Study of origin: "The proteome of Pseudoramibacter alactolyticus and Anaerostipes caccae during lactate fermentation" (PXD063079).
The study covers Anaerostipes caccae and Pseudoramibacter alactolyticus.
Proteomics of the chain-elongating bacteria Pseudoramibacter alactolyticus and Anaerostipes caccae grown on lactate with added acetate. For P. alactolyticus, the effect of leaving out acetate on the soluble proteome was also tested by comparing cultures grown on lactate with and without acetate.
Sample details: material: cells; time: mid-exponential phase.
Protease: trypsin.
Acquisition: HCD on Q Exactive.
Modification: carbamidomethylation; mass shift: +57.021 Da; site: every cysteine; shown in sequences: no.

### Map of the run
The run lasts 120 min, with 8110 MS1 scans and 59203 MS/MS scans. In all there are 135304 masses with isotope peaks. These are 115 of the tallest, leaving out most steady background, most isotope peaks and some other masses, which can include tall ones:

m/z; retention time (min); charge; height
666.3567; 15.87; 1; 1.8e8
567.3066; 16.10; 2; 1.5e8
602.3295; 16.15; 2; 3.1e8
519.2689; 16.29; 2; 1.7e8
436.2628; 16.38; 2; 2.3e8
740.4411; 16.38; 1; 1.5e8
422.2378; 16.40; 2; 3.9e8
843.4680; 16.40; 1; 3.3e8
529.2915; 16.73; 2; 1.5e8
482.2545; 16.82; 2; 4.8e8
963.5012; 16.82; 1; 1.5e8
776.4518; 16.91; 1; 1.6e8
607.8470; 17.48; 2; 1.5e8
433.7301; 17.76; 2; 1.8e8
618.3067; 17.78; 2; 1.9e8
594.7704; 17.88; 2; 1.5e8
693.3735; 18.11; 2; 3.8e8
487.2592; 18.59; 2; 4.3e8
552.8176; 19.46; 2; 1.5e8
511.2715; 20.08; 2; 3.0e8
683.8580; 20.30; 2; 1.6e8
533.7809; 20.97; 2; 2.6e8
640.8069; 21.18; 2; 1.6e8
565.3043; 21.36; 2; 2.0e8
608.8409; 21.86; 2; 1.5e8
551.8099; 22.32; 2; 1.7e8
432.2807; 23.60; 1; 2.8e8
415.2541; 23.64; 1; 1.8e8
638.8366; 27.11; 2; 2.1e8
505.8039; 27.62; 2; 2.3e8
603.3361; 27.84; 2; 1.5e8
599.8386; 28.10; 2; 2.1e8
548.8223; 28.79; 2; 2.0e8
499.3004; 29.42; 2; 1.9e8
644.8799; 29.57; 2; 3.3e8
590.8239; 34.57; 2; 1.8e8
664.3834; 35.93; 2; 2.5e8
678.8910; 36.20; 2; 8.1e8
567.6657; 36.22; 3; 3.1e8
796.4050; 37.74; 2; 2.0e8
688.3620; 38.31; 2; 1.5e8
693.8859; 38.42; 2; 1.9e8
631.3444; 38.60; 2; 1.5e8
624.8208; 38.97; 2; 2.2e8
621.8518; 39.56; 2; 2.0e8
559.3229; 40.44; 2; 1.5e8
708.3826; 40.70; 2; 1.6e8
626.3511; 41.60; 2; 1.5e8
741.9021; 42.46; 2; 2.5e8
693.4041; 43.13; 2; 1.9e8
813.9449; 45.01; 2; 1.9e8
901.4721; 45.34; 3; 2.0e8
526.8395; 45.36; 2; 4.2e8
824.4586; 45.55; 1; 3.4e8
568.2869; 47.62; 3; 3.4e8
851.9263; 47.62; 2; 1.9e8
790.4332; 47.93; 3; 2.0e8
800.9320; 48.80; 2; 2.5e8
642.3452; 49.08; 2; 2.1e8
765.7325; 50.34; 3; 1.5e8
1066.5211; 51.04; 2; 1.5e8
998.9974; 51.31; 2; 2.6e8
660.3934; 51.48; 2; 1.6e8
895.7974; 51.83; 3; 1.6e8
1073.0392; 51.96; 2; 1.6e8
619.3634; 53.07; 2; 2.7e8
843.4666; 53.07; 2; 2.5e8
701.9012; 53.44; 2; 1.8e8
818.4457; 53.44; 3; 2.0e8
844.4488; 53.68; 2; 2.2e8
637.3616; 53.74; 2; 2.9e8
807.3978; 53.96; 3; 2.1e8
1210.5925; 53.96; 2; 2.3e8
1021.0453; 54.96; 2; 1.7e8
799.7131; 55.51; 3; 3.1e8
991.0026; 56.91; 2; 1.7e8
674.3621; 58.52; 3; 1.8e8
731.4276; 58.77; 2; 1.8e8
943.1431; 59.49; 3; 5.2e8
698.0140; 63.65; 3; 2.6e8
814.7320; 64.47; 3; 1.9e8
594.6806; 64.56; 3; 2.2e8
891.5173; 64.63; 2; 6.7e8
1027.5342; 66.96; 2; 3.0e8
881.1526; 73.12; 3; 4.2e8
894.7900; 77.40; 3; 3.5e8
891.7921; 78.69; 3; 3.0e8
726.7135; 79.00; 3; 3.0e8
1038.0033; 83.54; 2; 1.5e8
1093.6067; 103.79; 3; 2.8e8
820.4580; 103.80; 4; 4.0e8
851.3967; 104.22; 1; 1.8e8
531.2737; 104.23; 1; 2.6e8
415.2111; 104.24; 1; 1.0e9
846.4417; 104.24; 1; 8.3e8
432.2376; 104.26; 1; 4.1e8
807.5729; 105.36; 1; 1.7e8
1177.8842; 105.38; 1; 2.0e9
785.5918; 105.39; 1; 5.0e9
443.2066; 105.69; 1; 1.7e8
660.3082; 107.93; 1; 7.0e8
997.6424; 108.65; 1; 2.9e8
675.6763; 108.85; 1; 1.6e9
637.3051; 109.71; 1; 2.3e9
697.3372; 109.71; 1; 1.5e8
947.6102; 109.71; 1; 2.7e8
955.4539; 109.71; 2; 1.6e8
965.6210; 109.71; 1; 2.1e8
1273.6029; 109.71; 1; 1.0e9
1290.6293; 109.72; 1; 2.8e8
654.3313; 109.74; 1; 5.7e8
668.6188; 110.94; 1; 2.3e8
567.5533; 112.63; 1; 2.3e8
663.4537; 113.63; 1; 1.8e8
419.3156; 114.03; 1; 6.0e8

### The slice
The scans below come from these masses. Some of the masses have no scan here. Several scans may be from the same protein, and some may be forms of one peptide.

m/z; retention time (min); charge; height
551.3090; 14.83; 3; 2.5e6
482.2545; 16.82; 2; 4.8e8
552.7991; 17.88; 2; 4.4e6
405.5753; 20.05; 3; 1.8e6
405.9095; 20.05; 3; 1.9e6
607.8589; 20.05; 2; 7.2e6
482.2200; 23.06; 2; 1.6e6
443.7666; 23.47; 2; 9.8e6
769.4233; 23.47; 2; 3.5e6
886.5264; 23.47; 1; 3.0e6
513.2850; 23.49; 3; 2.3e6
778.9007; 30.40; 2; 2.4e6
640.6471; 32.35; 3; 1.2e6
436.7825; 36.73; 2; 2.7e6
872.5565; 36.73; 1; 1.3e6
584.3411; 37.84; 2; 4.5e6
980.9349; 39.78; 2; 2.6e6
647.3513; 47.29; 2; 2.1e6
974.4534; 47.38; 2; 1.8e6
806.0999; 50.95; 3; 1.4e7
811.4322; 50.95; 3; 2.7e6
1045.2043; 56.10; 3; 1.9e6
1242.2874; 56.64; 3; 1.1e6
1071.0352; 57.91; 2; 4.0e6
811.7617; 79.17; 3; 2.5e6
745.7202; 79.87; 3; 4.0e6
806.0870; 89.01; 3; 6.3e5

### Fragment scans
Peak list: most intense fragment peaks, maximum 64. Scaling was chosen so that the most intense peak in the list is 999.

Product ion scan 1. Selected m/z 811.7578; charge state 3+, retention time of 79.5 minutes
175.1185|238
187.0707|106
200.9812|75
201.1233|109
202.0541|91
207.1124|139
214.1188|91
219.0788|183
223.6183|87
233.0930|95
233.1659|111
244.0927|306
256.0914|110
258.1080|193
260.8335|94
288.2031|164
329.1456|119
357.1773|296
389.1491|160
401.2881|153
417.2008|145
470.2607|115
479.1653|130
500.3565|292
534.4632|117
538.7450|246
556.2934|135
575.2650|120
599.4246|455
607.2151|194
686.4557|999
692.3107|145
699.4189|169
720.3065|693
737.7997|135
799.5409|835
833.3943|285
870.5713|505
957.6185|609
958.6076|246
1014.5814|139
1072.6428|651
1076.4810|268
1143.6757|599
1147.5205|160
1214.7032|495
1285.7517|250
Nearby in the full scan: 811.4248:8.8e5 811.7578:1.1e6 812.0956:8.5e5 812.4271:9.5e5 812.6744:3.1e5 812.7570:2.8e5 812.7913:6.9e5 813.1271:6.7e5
Fragment ions: y1+ (175.1185); y2+ (288.2031); y3+ (401.2881); y4+ (500.3565); y5+ (599.4246); y6+ (686.4557); y7+ (799.5409); y8+ (870.5713); y9+ (957.6185); y10+ (1072.6428); y11+ (1143.6757); y12+ (1214.7032); y13+ (1285.7517); b2+ (219.0788); b4+ (479.1653); b5+ (607.2151); b6+ (720.3065); b7+ (833.3943); b9+ (1076.4810); b10+ (1147.5205); a6+ (692.3107); DA internal (187.0707); LS internal (201.1233); AAA internal (214.1188); QD internal (244.0927); EQ internal (258.1080); DAAA internal (329.1456); LQD internal (357.1773); MEQ internal (389.1491); ILQD internal (470.2607)
ID: AM(ox)MEQILQDAAAADSALSVVLLR isolated at M+1
Estimated confidence: very likely
From: UDP-glucose 4-epimerase (galE, E6MFA7)

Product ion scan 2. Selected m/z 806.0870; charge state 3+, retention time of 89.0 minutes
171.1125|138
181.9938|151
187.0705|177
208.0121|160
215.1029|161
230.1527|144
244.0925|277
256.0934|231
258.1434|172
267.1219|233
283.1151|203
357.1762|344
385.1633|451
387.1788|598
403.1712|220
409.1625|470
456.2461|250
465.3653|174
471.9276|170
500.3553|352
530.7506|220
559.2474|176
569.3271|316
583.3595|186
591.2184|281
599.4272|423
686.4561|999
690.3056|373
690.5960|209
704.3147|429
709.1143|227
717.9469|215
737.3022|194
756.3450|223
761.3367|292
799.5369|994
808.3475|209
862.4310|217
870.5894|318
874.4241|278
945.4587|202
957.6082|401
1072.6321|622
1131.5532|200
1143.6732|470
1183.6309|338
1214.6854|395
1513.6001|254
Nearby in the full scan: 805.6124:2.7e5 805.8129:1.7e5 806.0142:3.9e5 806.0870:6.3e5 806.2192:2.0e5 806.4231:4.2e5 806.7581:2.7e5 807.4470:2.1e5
Fragment ions: y4+ (500.3553); y5+ (599.4272); y6+ (686.4561); y7+ (799.5369); y8+ (870.5894); y9+ (957.6082); y10+ (1072.6321); y11+ (1143.6732); b5+ (591.2184); b6+ (704.3147); b8+ (945.4587); LQD internal (357.1762)
ID: AMMEQILQDAAAADSALSVVLLR
Estimated confidence: very likely
From: UDP-glucose 4-epimerase (galE, E6MFA7)

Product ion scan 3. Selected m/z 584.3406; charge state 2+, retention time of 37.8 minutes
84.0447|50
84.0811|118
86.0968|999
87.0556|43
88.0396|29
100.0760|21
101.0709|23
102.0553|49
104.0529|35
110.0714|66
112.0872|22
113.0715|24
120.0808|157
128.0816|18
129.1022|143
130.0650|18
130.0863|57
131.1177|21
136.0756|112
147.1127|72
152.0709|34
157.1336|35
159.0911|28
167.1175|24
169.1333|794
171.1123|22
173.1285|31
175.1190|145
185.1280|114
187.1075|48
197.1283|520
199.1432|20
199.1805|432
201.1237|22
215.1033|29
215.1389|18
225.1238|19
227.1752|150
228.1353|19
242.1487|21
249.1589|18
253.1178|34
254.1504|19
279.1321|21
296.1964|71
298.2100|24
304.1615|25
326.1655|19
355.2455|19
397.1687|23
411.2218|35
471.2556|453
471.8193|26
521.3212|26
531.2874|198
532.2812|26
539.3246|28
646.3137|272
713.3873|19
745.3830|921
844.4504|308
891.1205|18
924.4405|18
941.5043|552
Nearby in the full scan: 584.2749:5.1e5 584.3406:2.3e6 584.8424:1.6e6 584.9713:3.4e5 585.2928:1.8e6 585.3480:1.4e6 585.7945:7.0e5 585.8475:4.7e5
Fragment ions: y1+ (175.1190); y2+ (304.1615); y4+ (531.2874); y5+ (646.3137); y6+ (745.3830); y7+ (844.4504); y8+ (941.5043); y8++ (471.2556); b2+ (227.1752); a2+ (199.1805); PV-CO internal (169.1333); VD-CO internal (187.1075); PV internal (197.1283); VV internal (199.1432); VD internal (215.1033); NL internal (228.1353); PVV internal (296.1964); PVVD internal (411.2218); Imm-E-H2O (84.0447); Imm-L/I (86.0968); Imm-N (87.0556); Imm-D (88.0396); Imm-E (102.0553); Imm-R-NH3 (112.0872)
ID: LLPVVDNLER
Estimated confidence: near certain
From: Protein GrpE (grpE, E6MK01)

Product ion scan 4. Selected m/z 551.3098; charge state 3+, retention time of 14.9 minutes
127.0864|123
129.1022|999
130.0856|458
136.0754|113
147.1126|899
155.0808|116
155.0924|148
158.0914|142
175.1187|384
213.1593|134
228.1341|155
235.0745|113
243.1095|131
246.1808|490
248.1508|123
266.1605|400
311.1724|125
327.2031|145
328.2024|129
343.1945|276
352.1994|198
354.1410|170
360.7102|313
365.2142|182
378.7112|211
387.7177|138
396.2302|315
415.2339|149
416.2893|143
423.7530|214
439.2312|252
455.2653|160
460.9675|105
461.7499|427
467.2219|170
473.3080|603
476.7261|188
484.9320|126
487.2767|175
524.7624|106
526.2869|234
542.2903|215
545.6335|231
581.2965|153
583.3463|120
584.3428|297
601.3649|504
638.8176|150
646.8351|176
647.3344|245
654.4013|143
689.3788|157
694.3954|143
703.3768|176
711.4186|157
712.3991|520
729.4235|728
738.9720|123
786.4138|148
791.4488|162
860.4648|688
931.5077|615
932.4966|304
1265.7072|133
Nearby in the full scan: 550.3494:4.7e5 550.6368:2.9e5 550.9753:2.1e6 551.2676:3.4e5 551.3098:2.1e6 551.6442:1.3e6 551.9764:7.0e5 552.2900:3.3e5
Fragment ions: y1+ (147.1126); y2+ (246.1808); y4+ (416.2893); y5+ (473.3080); y6+ (601.3649); y7+ (729.4235); y7++ (365.2142); y8+ (860.4648); y9+ (931.5077); b2+ (266.1605); b6++ (360.7102); b7+ (791.4488); b7++ (396.2302); b8++ (461.7499); b12++ (646.8351); b13++ (703.3768); y1-H2O+ (129.1022); y1-NH3+ (130.0856); y6-NH3+ (584.3428); y7-NH3+ (712.3991); b2-H2O+ (248.1508); b6-NH3++ (352.1994); b7-NH3++ (387.7177); b10-NH3++ (581.2965); IV internal (213.1593); GGI internal (228.1341); QGG internal (243.1095); KPT internal (327.2031); b12++ iso1 (647.3344)
ID: HKKPTQAMQQGGIVK isolated at M+1
Estimated confidence: near certain
From: Large ribosomal subunit protein uL24 (rplX, E6MHL5)

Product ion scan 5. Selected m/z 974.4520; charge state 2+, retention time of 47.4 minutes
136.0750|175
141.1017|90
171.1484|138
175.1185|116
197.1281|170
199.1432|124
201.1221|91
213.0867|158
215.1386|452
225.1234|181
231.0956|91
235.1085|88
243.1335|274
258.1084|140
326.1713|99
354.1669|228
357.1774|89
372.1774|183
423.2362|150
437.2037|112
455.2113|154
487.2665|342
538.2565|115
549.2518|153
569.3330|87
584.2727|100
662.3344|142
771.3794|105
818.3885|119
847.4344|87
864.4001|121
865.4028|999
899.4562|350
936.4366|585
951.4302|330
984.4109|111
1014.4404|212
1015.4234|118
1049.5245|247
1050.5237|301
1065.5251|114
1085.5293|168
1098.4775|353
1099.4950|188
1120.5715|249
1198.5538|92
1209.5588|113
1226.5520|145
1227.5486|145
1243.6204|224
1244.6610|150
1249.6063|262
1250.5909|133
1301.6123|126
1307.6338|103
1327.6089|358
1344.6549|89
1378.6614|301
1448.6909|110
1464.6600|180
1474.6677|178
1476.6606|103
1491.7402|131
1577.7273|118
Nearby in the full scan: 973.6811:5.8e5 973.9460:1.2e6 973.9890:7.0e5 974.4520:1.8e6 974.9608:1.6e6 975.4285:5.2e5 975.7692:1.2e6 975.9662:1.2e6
Fragment ions: y5+ (549.2518); y6+ (662.3344); y8+ (864.4001); y9+ (951.4302); y11+ (1226.5520); y12+ (1327.6089); y13+ (1474.6677); b2+ (243.1335); b3+ (372.1774); b2-H2O+ (225.1234); b3-H2O+ (354.1669); b4-H2O+ (455.2113); a2+ (215.1386); y8+ iso1 (865.4028); y11+ iso1 (1227.5486)
ID: ELETFTQFSSDLDDATK isolated at M+1
Estimated confidence: near certain
From: ATP synthase subunit alpha (atpA, E6MDW1)

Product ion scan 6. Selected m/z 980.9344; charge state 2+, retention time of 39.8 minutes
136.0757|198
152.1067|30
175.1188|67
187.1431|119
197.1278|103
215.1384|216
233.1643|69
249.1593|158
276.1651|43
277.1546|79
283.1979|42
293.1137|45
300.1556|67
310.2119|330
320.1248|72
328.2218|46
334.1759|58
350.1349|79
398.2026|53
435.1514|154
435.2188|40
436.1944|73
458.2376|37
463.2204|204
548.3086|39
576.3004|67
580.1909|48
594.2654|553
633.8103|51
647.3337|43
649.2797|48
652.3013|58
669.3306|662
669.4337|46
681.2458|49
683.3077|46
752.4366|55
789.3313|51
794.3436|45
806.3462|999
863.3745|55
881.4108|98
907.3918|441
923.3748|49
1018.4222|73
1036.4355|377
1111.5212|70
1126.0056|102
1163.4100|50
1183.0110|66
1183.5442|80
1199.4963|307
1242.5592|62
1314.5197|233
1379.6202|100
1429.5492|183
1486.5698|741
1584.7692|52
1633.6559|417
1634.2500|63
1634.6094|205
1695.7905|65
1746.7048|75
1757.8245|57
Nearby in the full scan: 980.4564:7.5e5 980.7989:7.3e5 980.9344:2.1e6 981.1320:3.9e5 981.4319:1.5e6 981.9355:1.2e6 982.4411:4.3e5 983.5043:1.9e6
Fragment ions: y1+ (175.1188); y2+ (276.1651); y3+ (436.1944); y5+ (594.2654); y7+ (806.3462); y8+ (907.3918); y9+ (1036.4355); y10+ (1199.4963); y11+ (1314.5197); y12+ (1429.5492); y13+ (1486.5698); y14+ (1633.6559); y15+ (1746.7048); b2+ (215.1384); b3+ (328.2218); b6+ (647.3337); y9-H2O+ (1018.4222); b2-H2O+ (197.1278); b3-H2O+ (310.2119); a2+ (187.1431); YE internal (293.1137); FGD internal (320.1248); FGDD internal (435.1514); Imm-Y (136.0757)
ID: LTIFGDDYETPDGTCTR
Estimated confidence: near certain
From: UDP-glucose 4-epimerase (galE, E6MFA7)

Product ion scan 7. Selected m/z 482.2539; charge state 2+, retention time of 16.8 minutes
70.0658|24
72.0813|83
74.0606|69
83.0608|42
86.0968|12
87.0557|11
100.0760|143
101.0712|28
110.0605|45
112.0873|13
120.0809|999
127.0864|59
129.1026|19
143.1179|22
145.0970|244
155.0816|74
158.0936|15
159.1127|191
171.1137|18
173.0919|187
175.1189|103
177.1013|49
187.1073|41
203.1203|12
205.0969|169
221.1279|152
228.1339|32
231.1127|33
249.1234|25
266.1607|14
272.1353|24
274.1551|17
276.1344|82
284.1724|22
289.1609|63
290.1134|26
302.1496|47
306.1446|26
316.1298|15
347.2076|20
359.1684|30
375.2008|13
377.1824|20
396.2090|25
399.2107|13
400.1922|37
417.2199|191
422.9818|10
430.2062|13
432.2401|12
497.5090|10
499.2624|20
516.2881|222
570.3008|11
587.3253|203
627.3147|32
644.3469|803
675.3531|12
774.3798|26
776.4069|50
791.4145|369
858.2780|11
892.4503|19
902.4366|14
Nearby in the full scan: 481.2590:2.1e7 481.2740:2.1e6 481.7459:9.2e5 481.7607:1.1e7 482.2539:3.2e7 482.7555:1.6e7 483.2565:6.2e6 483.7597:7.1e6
Fragment ions: y1+ (175.1189); y2+ (289.1609); y3+ (417.2199); y4+ (587.3253); b3+ (377.1824); y1-NH3+ (158.0936); y2-NH3+ (272.1353); y3-H2O+ (399.2107); y3-NH3+ (400.1922); y4-NH3+ (570.3008); b3-H2O+ (359.1684); Imm-V (72.0813); Imm-N (87.0557); Imm-Q (101.0712); Imm-R-NH3 (112.0873); Imm-K(ac) (143.1179)
ID: VYNK(ac)QNR
Estimated confidence: likely
From: Uncharacterized protein (HMP0721_1763, E6MIC8), if the peptide is right

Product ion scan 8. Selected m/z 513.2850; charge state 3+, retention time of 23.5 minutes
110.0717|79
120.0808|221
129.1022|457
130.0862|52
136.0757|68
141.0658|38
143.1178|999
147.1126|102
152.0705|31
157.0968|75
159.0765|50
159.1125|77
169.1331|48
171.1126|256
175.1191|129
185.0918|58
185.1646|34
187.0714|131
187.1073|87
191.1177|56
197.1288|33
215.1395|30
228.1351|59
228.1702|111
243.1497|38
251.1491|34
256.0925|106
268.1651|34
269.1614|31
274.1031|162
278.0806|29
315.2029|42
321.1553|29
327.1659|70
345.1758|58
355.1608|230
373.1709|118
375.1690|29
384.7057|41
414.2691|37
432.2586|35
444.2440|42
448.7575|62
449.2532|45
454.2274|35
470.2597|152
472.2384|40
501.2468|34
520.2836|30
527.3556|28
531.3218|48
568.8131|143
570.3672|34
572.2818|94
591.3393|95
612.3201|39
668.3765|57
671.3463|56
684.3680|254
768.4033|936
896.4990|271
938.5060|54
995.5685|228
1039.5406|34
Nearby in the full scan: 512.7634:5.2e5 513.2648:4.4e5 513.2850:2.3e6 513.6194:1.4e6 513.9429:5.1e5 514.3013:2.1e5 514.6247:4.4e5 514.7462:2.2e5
Fragment ions: y1+ (175.1191); y3+ (501.2468); y4+ (572.2818); y5+ (671.3463); y6+ (768.4033); y6++ (384.7057); y7+ (896.4990); y7++ (448.7575); y8+ (995.5685); y10++ (591.3393); y12++ (684.3680); b2+ (171.1126); b3+ (228.1351); y2-NH3+ (321.1553); a2+ (143.1178); VG-CO internal (129.1022); VG internal (157.0968); GE-CO internal (159.0765); SV-CO internal (159.1125); PV-CO internal (169.1331); GE internal (187.0714); SV internal (187.1073); PV internal (197.1288); VK internal (228.1702); GES-H2O internal (256.0925); PVA internal (268.1651); GES internal (274.1031); VGES internal (373.1709); SVVK internal (414.2691); Imm-Y (136.0757)
ID: AVGESVVKPVAYYR
Estimated confidence: near certain
From: UDP-glucose 4-epimerase (galE, E6MFA7)

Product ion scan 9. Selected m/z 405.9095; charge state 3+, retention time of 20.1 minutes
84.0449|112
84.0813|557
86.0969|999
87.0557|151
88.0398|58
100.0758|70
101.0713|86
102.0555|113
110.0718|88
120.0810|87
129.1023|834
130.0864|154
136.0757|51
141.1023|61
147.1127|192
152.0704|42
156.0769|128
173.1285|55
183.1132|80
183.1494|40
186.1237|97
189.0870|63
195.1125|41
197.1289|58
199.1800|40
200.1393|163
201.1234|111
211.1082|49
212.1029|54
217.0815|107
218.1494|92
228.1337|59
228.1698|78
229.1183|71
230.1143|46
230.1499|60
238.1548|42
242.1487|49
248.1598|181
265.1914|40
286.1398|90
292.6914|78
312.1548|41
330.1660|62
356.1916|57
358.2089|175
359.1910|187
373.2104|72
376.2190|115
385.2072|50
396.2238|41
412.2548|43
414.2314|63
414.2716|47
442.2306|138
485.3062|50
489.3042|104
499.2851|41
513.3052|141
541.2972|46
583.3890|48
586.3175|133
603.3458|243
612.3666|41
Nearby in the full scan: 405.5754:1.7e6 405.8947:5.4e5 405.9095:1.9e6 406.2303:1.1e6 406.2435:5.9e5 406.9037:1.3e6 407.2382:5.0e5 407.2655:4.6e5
Fragment ions: y1+ (147.1127); y2+ (248.1598); y3+ (376.2190); y4+ (489.3042); y5+ (603.3458); b2+ (228.1698); b5+ (513.3052); b6+ (612.3666); y1-H2O+ (129.1023); y1-NH3+ (130.0864); y2-H2O+ (230.1499); y3-H2O+ (358.2089); y3-NH3+ (359.1910); y5-NH3+ (586.3175); a5+ (485.3062); VEG internal (286.1398); NIQ internal (356.1916); VEGV internal (385.2072); KVEG internal (414.2314); Imm-E-H2O (84.0449); Imm-K-NH3 (84.0813); Imm-L/I (86.0969); Imm-N (87.0557); Imm-Q (101.0713); Imm-E (102.0555)
ID: VKVEGVNIQTK isolated at M+1
Estimated confidence: near certain
From: Large ribosomal subunit protein uL24 (rplX, E6MHL5)

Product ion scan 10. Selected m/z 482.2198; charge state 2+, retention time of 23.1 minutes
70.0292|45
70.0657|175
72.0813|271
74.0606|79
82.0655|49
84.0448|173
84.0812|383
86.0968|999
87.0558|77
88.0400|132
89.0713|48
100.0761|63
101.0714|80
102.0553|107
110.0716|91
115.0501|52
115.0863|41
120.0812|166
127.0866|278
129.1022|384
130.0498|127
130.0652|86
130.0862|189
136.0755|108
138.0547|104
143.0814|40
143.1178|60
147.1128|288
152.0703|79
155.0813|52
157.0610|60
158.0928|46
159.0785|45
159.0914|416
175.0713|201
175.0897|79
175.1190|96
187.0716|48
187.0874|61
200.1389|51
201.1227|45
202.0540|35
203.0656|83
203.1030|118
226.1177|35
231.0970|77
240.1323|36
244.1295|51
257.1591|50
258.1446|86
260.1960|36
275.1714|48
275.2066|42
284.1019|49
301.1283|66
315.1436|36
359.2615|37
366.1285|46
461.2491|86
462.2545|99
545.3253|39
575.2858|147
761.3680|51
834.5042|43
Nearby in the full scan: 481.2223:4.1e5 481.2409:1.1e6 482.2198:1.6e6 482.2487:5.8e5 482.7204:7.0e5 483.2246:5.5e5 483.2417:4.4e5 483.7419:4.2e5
Fragment ions: y1+ (147.1128); y2+ (275.1714); y3+ (461.2491); y4+ (575.2858); y5+ (761.3680); b2+ (203.0656); y1-H2O+ (129.1022); y1-NH3+ (130.0862); y2-H2O+ (257.1591); y2-NH3+ (258.1446); a1+ (88.0400); a2+ (175.0713); Imm-Q-NH3 (84.0448); Imm-K-NH3 (84.0812); Imm-N (87.0558); Imm-Q (101.0714); Imm-W (159.0914)
ID: DSWNWQK
Estimated confidence: very likely
From: UDP-glucose 4-epimerase (galE, E6MFA7)

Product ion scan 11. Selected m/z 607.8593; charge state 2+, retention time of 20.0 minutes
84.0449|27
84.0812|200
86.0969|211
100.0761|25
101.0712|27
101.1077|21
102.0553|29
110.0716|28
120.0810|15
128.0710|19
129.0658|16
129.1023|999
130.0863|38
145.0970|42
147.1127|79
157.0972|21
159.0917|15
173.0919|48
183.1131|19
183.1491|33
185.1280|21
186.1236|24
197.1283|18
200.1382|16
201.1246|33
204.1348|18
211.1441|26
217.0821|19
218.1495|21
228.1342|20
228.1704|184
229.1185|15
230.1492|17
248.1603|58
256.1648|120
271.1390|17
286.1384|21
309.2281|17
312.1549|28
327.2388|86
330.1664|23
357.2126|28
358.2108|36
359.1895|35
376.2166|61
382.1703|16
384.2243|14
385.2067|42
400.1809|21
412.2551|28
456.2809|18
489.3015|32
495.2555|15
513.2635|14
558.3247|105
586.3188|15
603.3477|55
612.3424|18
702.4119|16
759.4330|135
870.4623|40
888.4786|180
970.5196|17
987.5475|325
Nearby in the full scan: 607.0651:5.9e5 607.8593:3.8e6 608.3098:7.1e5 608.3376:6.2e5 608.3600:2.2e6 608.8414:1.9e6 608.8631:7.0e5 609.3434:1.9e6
Fragment ions: y1+ (147.1127); y2+ (248.1603); y3+ (376.2166); y4+ (489.3015); y5+ (603.3477); y6+ (702.4119); y7+ (759.4330); y8+ (888.4786); y9+ (987.5475); y10++ (558.3247); b2+ (228.1704); b3+ (327.2388); b4+ (456.2809); y1-H2O+ (129.1023); y1-NH3+ (130.0863); y2-H2O+ (230.1492); y3-H2O+ (358.2108); y3-NH3+ (359.1895); y5-NH3+ (586.3188); y8-H2O+ (870.4623); y9-NH3+ (970.5196); b2-NH3+ (211.1441); b3-H2O+ (309.2281); GV internal (157.0972); NI-CO internal (200.1382); VE-CO internal (201.1246); NI internal (228.1342); VE internal (229.1185); GVN internal (271.1390); VEG internal (286.1384); KVE internal (357.2126); GVNI internal (384.2243); VEGV internal (385.2067); EGVN internal (400.1809); Imm-E-H2O (84.0449); Imm-K-NH3 (84.0812); Imm-L/I (86.0969); Imm-Q (101.0712); Imm-K (101.1077); Imm-E (102.0553)
ID: VKVEGVNIQTK
Estimated confidence: near certain
From: Large ribosomal subunit protein uL24 (rplX, E6MHL5)

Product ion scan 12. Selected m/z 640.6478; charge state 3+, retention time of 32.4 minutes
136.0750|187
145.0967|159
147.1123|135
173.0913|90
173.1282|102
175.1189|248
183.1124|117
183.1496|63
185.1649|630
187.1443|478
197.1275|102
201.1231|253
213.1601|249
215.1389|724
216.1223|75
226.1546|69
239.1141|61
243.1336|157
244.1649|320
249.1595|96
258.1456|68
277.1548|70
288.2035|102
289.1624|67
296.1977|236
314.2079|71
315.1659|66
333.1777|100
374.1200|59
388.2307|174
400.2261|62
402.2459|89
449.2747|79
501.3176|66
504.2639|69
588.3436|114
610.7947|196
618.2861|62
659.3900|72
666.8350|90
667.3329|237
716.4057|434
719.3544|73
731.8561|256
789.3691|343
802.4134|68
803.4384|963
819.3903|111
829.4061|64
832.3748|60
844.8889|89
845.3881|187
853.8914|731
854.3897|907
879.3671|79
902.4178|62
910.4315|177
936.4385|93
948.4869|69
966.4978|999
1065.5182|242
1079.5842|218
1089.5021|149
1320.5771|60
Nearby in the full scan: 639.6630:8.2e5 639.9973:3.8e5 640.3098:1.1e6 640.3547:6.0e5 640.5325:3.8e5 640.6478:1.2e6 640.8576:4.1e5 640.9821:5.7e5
Fragment ions: y1+ (175.1189); y3+ (388.2307); y5+ (618.2861); y10++ (610.7947); y11++ (667.3329); y12++ (731.8561); y13++ (789.3691); y14++ (853.8914); y15++ (910.4315); b2+ (213.1601); y14-H2O++ (844.8889); a2+ (185.1649); a3+ (314.2079); EDE internal (374.1200); y14-H2O++ iso1 (845.3881); y14++ iso1 (854.3897)
ID: VLEDEIANFNRDDNVR isolated at M+1
Estimated confidence: near certain
From: ATP synthase subunit alpha (atpA, E6MDW1)

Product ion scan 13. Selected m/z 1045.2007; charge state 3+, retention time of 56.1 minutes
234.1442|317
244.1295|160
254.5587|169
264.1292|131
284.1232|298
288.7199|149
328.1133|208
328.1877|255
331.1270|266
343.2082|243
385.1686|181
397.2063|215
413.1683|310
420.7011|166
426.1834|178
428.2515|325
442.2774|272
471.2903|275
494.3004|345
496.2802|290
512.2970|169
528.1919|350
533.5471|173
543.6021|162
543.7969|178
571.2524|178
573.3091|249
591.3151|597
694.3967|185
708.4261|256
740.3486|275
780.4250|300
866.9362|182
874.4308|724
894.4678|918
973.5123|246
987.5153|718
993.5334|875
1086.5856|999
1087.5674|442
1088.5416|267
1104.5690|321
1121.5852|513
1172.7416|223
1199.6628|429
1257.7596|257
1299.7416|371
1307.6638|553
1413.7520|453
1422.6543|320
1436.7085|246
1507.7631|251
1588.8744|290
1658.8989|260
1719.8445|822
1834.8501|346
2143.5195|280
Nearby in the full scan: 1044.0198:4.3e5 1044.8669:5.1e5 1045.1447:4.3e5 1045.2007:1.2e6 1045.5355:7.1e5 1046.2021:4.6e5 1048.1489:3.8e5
Fragment ions: y2+ (234.1442); y4+ (494.3004); y7+ (780.4250); y8+ (894.4678); y9+ (993.5334); y10+ (1121.5852); y11+ (1307.6638); y12+ (1436.7085); y13+ (1507.7631); y15+ (1719.8445); y16+ (1834.8501); b4+ (428.2515); b5+ (591.3151); b8+ (874.4308); b9+ (987.5153); b10+ (1086.5856); b10++ (543.7969); b11+ (1199.6628); b13+ (1413.7520); y10-NH3+ (1104.5690); b5-H2O+ (573.3091); DK internal (244.1295); PAD internal (284.1232); DPD internal (328.1133); DLV internal (328.1877); PADL internal (397.2063); PDAE internal (413.1683); PADLV internal (496.2802)
ID: IADKYPADLVLVDPDAEWQVNSAQFISK isolated at M+1
Estimated confidence: near certain
From: Amidohydrolase family protein (HMP0721_2264, E6MJS9)

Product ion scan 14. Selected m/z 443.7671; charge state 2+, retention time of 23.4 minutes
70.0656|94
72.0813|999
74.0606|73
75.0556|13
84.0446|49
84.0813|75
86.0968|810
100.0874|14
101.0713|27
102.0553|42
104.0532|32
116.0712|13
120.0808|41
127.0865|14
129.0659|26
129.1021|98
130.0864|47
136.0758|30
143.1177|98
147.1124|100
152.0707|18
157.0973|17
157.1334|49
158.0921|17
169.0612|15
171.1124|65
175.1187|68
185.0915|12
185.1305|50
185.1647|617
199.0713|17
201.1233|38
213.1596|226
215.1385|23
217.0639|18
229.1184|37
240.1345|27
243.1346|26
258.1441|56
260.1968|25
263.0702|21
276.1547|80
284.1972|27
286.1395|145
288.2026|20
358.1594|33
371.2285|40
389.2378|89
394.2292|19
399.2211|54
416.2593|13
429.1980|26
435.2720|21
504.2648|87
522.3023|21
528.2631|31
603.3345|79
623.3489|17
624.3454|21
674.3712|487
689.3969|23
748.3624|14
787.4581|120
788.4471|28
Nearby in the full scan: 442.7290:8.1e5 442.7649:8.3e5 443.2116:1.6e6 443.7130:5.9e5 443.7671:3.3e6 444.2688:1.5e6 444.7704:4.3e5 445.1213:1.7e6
Fragment ions: y1+ (147.1124); y2+ (276.1547); y3+ (389.2378); y4+ (504.2648); y5+ (603.3345); y6+ (674.3712); y7+ (787.4581); y7++ (394.2292); b2+ (213.1596); b3+ (284.1972); y1-H2O+ (129.1021); y1-NH3+ (130.0864); y2-H2O+ (258.1441); y3-H2O+ (371.2285); a2+ (185.1647); AV-CO internal (143.1177); AV internal (171.1124); DL-CO internal (201.1233); LE-CO internal (215.1385); DL internal (229.1184); LE internal (243.1346); AVD internal (286.1395); DLE internal (358.1594); LAVD internal (399.2211); Imm-V (72.0813); Imm-E-H2O (84.0446); Imm-K-NH3 (84.0813); Imm-L/I (86.0968); Imm-E (102.0553)
ID: VLAVDLEK
Estimated confidence: near certain
From: Large ribosomal subunit protein uL24 (rplX, E6MHL5)

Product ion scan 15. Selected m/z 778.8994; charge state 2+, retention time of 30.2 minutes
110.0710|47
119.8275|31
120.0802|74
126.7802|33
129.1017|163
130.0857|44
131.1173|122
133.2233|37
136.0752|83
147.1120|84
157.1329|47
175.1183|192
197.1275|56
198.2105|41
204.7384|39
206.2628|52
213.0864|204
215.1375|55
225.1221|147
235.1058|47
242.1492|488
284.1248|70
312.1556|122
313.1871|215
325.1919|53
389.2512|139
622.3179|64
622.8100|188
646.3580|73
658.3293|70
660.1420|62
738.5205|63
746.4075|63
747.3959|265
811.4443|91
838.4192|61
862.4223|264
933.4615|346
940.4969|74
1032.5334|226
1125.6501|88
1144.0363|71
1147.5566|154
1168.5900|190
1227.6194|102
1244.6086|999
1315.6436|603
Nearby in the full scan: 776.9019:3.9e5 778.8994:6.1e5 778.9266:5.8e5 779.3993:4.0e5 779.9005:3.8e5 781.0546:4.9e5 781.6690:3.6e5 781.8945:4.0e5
Fragment ions: y1+ (175.1183); y5+ (646.3580); y6+ (747.3959); y7+ (862.4223); y8+ (933.4615); y9+ (1032.5334); y10+ (1147.5566); y11+ (1244.6086); y11++ (622.8100); y12+ (1315.6436); y12++ (658.3293); b2+ (242.1492); b3+ (313.1871); b2-NH3+ (225.1221); TI-H2O internal (197.1275); PD internal (213.0864); TI internal (215.1375); APD internal (284.1248); PDV internal (312.1556)
ID: IQAPDVADTIETQR
Estimated confidence: near certain
From: ATP synthase subunit alpha (atpA, E6MDW1)

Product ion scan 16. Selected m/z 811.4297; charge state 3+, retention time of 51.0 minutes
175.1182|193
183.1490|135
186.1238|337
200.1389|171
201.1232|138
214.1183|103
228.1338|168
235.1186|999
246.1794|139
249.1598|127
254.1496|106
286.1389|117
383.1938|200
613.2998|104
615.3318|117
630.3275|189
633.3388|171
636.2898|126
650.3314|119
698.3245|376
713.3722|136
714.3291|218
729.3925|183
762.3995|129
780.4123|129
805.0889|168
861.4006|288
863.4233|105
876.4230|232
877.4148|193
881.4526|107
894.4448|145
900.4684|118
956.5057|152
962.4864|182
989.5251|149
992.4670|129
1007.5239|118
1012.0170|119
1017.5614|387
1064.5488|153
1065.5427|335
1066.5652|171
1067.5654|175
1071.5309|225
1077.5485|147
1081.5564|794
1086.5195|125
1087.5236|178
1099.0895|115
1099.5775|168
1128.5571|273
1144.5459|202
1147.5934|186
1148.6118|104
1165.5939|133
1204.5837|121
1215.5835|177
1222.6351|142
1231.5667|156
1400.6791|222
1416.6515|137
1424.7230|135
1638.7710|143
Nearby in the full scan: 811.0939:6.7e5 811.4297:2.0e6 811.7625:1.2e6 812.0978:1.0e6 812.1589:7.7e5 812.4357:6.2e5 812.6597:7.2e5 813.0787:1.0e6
Fragment ions: y2+ (246.1794); y9+ (1081.5564); y13+ (1424.7230); y17++ (956.5057); y20++ (1099.0895); y21++ (1147.5934); b2+ (235.1186); b6+ (633.3388); b7+ (780.4123); b8+ (894.4448); b9+ (1007.5239); b10+ (1064.5488); b11+ (1165.5939); b12+ (1222.6351); y9-CH4SO+ (1017.5614); y18-H2O++ (1012.0170); b6-H2O+ (615.3318); b7-H2O+ (762.3995); b8-H2O+ (876.4230); b8-NH3+ (877.4148); b9-H2O+ (989.5251); precursor-H2O+++ (805.0889); PGV internal (254.1496); GVE internal (286.1389); PGVE internal (383.1938); b10+ iso1 (1065.5427)
ID: HPGVEIFNLGTGKPYSVLEM(ox)VK isolated at M+1
Estimated confidence: very likely
Could also be: HPGVEIFNLGTGKP(ox)YSVLEMVK isolated at M+1 [long shot]
The site of the modification is ambiguous.
From: UDP-glucose 4-epimerase (galE, E6MFA7)

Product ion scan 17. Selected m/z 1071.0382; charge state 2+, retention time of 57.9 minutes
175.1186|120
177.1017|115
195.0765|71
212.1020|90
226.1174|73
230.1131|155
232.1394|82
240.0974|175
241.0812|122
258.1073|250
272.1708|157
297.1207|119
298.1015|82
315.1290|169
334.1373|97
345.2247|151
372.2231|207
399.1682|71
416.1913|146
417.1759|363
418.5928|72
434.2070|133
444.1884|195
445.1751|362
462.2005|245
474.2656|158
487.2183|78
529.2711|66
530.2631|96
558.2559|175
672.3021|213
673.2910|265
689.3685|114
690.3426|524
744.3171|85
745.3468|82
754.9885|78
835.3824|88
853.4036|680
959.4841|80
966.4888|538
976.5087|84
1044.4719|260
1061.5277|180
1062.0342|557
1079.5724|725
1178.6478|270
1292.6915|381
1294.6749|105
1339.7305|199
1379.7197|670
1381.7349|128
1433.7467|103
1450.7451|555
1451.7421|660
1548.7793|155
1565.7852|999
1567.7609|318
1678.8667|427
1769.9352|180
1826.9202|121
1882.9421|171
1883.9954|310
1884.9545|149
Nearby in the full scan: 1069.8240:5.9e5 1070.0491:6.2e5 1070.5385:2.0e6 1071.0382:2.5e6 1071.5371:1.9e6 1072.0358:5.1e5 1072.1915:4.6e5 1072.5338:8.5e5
Fragment ions: y1+ (175.1186); y2+ (232.1394); y3+ (345.2247); y4+ (474.2656); y6+ (690.3426); y7+ (853.4036); y8+ (966.4888); y9+ (1079.5724); y10+ (1178.6478); y11+ (1292.6915); y12+ (1379.7197); y14+ (1565.7852); y15+ (1678.8667); y17+ (1882.9421); b2+ (258.1073); b3+ (315.1290); b4+ (462.2005); b13+ (1450.7451); y7-H2O+ (835.3824); y13-NH3+ (1433.7467); y14-NH3+ (1548.7793); b2-H2O+ (240.0974); b2-NH3+ (241.0812); b3-H2O+ (297.1207); b3-NH3+ (298.1015); b4-H2O+ (444.1884); b4-NH3+ (445.1751); b5-NH3+ (558.2559); b6-H2O+ (672.3021); b6-NH3+ (673.2910); b7-NH3+ (744.3171); b10-NH3+ (1044.4719); a2+ (230.1131); a4+ (434.2070); precursor-H2O++ (1061.5277); precursor-NH3++ (1062.0342); EGF internal (334.1373); b13+ iso1 (1451.7421)
ID: QEGFIDASNVLLYSEELGR isolated at M+1
Estimated confidence: near certain
From: Large ribosomal subunit protein uL24 (rplX, E6MHL5)

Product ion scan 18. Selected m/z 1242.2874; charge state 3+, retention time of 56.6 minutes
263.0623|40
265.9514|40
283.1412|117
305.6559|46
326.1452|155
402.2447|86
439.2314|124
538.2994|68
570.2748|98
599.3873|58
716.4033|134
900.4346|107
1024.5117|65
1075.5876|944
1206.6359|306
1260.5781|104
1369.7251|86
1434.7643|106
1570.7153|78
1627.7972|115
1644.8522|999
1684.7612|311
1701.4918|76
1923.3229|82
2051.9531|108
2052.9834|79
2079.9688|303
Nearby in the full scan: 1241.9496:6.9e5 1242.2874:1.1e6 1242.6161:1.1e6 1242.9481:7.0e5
Fragment ions: y4+ (402.2447); y7+ (716.4033); y10+ (1075.5876); y10++ (538.2994); y11+ (1206.6359); y15+ (1644.8522); b8+ (900.4346); b16+ (1684.7612); b20+ (2079.9688); a2+ (283.1412); PNN internal (326.1452); IPNN internal (439.2314)
ID: YFNPIGAHPSGEIGEDPQGIPNNLMPYVSQVAVGR isolated at M+1
Estimated confidence: toss-up
From: UDP-glucose 4-epimerase (galE, E6MFA7), if the peptide is right

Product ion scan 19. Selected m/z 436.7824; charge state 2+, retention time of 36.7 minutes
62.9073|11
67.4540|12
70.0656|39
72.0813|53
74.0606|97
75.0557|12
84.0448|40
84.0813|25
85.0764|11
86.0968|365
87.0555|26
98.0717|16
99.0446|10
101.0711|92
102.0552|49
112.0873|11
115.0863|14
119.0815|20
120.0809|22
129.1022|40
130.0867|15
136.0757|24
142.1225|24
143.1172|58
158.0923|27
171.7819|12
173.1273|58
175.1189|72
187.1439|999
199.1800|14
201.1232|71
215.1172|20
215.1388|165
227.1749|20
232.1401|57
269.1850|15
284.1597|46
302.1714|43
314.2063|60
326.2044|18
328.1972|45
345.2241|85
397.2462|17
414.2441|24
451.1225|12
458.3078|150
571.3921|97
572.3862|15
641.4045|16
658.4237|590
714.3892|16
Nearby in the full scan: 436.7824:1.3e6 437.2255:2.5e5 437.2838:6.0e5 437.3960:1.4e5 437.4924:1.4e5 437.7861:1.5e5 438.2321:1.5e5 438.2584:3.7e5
Fragment ions: y1+ (175.1189); y2+ (232.1401); y3+ (345.2241); y4+ (458.3078); y5+ (571.3921); y6+ (658.4237); b2+ (215.1388); b3+ (302.1714); y1-NH3+ (158.0923); y3-NH3+ (328.1972); b3-H2O+ (284.1597); b4-H2O+ (397.2462); a1+ (74.0606); a2+ (187.1439); LS-CO internal (173.1273); LL-CO internal (199.1800); LS internal (201.1232); LL internal (227.1749); LSL internal (314.2063); Imm-L/I (86.0968); Imm-R-NH3 (112.0873)
ID: TLSLLLGR
Estimated confidence: near certain
From: ATP synthase subunit alpha (atpA, E6MDW1)

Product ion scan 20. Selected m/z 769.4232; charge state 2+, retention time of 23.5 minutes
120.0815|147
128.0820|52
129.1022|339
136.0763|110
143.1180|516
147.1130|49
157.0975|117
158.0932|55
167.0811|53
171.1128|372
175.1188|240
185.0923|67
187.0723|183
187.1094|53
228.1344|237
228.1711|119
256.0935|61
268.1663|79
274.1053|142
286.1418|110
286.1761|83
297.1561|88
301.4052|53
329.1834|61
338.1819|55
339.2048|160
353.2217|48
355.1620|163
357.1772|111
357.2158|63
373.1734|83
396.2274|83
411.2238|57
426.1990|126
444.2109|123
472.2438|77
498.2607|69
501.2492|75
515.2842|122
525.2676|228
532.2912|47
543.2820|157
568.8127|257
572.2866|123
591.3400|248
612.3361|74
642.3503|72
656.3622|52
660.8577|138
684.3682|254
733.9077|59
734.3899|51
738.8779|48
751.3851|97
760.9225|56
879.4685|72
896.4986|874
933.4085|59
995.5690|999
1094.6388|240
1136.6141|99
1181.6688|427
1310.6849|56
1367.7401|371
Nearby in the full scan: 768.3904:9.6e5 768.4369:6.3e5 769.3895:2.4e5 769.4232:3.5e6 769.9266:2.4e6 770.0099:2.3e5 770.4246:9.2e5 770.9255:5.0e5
The same neutral mass as scan 8, in a different charge state and at about the same time. The peaks in common include scan 8's b3+, y1+, y3+, y4+, y7+, y8+, y10++ and y12++.
Fragment ions: y1+ (175.1188); y2+ (338.1819); y3+ (501.2492); y4+ (572.2866); y7+ (896.4986); y8+ (995.5690); y9+ (1094.6388); y10+ (1181.6688); y10++ (591.3400); y12+ (1367.7401); y12++ (684.3682); y13++ (733.9077); b2+ (171.1128); b3+ (228.1344); b4+ (357.1772); b5+ (444.2109); b6+ (543.2820); b7+ (642.3503); y1-NH3+ (158.0932); y6-NH3+ (751.3851); y7-NH3+ (879.4685); b5-H2O+ (426.1990); b6-H2O+ (525.2676); a2+ (143.1180); a4+ (329.1834); a6+ (515.2842); precursor-NH3++ (760.9225); VG-CO internal (129.1022); VG internal (157.0975); GE internal (187.0723); SV internal (187.1094); VK internal (228.1711); GES-H2O internal (256.0935); PVA internal (268.1663); GES internal (274.1053); VGE internal (286.1418); SVV internal (286.1761); VGES internal (373.1734); Imm-Y (136.0763)
ID: AVGESVVKPVAYYR
Estimated confidence: near certain
From: UDP-glucose 4-epimerase (galE, E6MFA7)

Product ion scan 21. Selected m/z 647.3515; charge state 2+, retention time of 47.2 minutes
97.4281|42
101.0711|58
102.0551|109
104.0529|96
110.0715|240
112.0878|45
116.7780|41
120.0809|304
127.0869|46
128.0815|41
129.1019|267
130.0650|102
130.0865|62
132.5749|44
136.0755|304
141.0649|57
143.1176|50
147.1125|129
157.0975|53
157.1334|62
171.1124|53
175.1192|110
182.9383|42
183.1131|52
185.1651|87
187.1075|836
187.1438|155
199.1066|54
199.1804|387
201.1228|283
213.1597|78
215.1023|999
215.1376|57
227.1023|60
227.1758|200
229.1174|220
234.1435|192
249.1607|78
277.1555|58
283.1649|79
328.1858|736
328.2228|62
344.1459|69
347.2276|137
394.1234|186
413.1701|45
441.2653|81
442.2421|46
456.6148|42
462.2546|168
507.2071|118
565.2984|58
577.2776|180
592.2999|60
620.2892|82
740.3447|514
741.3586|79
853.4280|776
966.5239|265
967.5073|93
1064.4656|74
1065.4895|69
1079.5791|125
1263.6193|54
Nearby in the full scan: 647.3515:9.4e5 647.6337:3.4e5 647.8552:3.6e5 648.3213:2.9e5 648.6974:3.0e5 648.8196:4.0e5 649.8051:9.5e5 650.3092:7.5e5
Fragment ions: y1+ (147.1125); y2+ (234.1435); y3+ (347.2276); y4+ (462.2546); y5+ (577.2776); y6+ (740.3447); y7+ (853.4280); b2+ (215.1023); b3+ (328.1858); b4+ (441.2653); y1-H2O+ (129.1019); y1-NH3+ (130.0865); a2+ (187.1075); LS-H2O internal (183.1131); VL-CO internal (185.1651); LI-CO internal (199.1804); LS internal (201.1228); VL internal (213.1597); LI internal (227.1758); DL internal (229.1174); IY-CO internal (249.1607); IY internal (277.1555); DDL internal (344.1459); YDD internal (394.1234); IYDD internal (507.2071); Imm-Y (136.0755)
ID: DVLIIYDDLSK
Estimated confidence: near certain
From: ATP synthase subunit alpha (atpA, E6MDW1)

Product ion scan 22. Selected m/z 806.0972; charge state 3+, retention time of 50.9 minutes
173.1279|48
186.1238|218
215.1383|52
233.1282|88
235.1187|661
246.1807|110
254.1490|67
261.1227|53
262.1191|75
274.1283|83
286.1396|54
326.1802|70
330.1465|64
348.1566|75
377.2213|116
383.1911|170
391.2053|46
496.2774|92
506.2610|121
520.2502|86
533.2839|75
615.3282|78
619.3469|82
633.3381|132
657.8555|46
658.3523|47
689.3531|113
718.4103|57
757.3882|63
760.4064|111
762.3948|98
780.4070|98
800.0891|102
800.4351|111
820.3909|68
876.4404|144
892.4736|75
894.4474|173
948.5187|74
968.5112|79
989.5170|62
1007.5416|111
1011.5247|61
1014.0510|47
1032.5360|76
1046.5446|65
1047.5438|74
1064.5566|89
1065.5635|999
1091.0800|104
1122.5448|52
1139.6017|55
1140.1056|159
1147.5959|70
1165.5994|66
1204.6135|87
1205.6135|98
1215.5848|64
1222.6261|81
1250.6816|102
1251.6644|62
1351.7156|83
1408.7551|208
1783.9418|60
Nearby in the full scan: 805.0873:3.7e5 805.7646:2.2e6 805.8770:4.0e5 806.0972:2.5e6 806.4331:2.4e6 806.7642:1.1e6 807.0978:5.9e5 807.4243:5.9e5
Fragment ions: y2+ (246.1807); y3+ (377.2213); y4+ (506.2610); y5+ (619.3469); y6+ (718.4103); y8+ (968.5112); y9+ (1065.5635); y9++ (533.2839); y11+ (1250.6816); y12+ (1351.7156); y13+ (1408.7551); y17++ (948.5187); y20++ (1091.0800); y21++ (1139.6017); b2+ (235.1187); b4+ (391.2053); b5+ (520.2502); b6+ (633.3381); b7+ (780.4070); b8+ (894.4474); b9+ (1007.5416); b10+ (1064.5566); b11+ (1165.5994); b12+ (1222.6261); b3-H2O+ (274.1283); b6-H2O+ (615.3282); b7-H2O+ (762.3948); b8-H2O+ (876.4404); b9-H2O+ (989.5170); b10-H2O+ (1046.5446); b10-NH3+ (1047.5438); b11-H2O+ (1147.5959); b12-H2O+ (1204.6135); b12-NH3+ (1205.6135); b19-NH3++ (1011.5247); precursor-NH3+++ (800.0891); GK internal (186.1238); PY-CO internal (233.1282); PGV internal (254.1490); PY internal (261.1227); FN internal (262.1191); GVE internal (286.1396); PYS-H2O internal (330.1465); PYS internal (348.1566); PGVE internal (383.1911); PGVEI internal (496.2774); PYSVLE internal (689.3531); y21++ iso1 (1140.1056)
ID: HPGVEIFNLGTGKPYSVLEMVK isolated at M+1
Estimated confidence: near certain
From: UDP-glucose 4-epimerase (galE, E6MFA7)

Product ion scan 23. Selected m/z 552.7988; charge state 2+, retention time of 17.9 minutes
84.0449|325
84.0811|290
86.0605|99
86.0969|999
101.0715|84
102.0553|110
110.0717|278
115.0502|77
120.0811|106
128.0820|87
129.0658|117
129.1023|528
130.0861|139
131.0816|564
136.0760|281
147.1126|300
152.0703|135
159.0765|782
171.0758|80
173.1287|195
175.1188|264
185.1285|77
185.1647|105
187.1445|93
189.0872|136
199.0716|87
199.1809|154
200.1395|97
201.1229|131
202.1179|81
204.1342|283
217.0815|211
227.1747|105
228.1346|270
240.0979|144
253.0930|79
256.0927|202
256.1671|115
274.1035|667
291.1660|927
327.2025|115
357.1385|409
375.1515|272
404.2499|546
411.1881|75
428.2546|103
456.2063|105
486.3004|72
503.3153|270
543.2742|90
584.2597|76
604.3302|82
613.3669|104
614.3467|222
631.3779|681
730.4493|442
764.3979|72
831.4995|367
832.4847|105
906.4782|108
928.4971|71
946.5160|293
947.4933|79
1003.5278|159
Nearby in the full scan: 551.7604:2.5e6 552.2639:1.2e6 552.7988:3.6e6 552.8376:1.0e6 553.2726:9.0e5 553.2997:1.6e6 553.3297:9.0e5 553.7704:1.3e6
Fragment ions: y1+ (147.1126); y2+ (204.1342); y3+ (291.1660); y4+ (404.2499); y5+ (503.3153); y6+ (631.3779); y7+ (730.4493); y8+ (831.4995); y9+ (946.5160); b2+ (159.0765); b3+ (274.1035); b4+ (375.1515); y1-H2O+ (129.1023); y1-NH3+ (130.0861); y6-H2O+ (613.3669); y6-NH3+ (614.3467); b3-H2O+ (256.0927); b4-H2O+ (357.1385); b5-H2O+ (456.2063); a2+ (131.0816); TV-CO internal (173.1287); DT-CO internal (189.0872); DT-H2O internal (199.0716); VQ-CO internal (200.1395); TV internal (201.1229); DT internal (217.0815); VQ internal (228.1346); VQV internal (327.2025); Imm-Q-NH3 (84.0449); Imm-K-NH3 (84.0811); Imm-L/I (86.0969); Imm-Q (101.0715)
ID: TGDTVQVISGK
Estimated confidence: near certain
From: Large ribosomal subunit protein uL24 (rplX, E6MHL5)

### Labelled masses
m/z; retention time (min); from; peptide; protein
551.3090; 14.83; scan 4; HKKPTQAMQQGGIVK isolated at M+1; rplX
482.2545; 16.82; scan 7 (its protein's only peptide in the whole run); VYNK(ac)QNR (uncertain); Uncharacterized protein (E6MIC8), if the peptide is right (rests on one peptide)
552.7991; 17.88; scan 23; TGDTVQVISGK; rplX
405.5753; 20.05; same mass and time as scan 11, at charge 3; VKVEGVNIQTK; rplX
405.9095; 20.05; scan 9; VKVEGVNIQTK isolated at M+1; rplX
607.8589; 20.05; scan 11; VKVEGVNIQTK; rplX
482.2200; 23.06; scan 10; DSWNWQK; galE
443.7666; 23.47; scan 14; VLAVDLEK; rplX
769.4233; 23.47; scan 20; AVGESVVKPVAYYR; galE
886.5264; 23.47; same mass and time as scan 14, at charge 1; VLAVDLEK; rplX
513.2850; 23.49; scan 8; AVGESVVKPVAYYR; galE
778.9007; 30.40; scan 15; IQAPDVADTIETQR; atpA
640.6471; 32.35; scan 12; VLEDEIANFNRDDNVR isolated at M+1; atpA
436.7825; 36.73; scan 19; TLSLLLGR; atpA
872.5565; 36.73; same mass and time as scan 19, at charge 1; TLSLLLGR; atpA
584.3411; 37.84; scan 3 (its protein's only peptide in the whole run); LLPVVDNLER; grpE (rests on one peptide)
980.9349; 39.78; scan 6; LTIFGDDYETPDGTCTR; galE
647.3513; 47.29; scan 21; DVLIIYDDLSK; atpA
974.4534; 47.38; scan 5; ELETFTQFSSDLDDATK isolated at M+1; atpA
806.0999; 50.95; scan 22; HPGVEIFNLGTGKPYSVLEMVK isolated at M+1; galE
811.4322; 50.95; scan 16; HPGVEIFNLGTGKPYSVLEM(ox)VK isolated at M+1 (site uncertain); galE
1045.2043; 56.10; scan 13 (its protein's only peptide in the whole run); IADKYPADLVLVDPDAEWQVNSAQFISK isolated at M+1; Amidohydrolase family protein (E6MJS9) (rests on one peptide)
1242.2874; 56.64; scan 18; YFNPIGAHPSGEIGEDPQGIPNNLMPYVSQVAVGR isolated at M+1 (uncertain); galE, if the peptide is right
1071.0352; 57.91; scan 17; QEGFIDASNVLLYSEELGR isolated at M+1; rplX
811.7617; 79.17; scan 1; AM(ox)MEQILQDAAAADSALSVVLLR isolated at M+1; galE
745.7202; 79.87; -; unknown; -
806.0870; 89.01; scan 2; AMMEQILQDAAAADSALSVVLLR; galE

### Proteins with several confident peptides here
- Scans 1, 2, 6, 8, 10, 16, 20 and 22: 5 peptides of UDP-glucose 4-epimerase (galE, E6MFA7). These scans cover residues 85-98, 154-176, 215-231, 253-274 and 324-330 of its 341 residues. Scan 18 may belong here too.
- Scans 4, 9, 11, 14, 17 and 23: 5 peptides of Large ribosomal subunit protein uL24 (rplX, E6MHL5). These scans cover residues 9-19, 27-34 and 37-81 of its 107 residues.
- Scans 5, 12, 15, 19 and 21: 5 peptides of ATP synthase subunit alpha (atpA, E6MDW1). These scans cover residues 9-24, 253-263, 270-277, 389-405 and 464-477 of its 499 residues.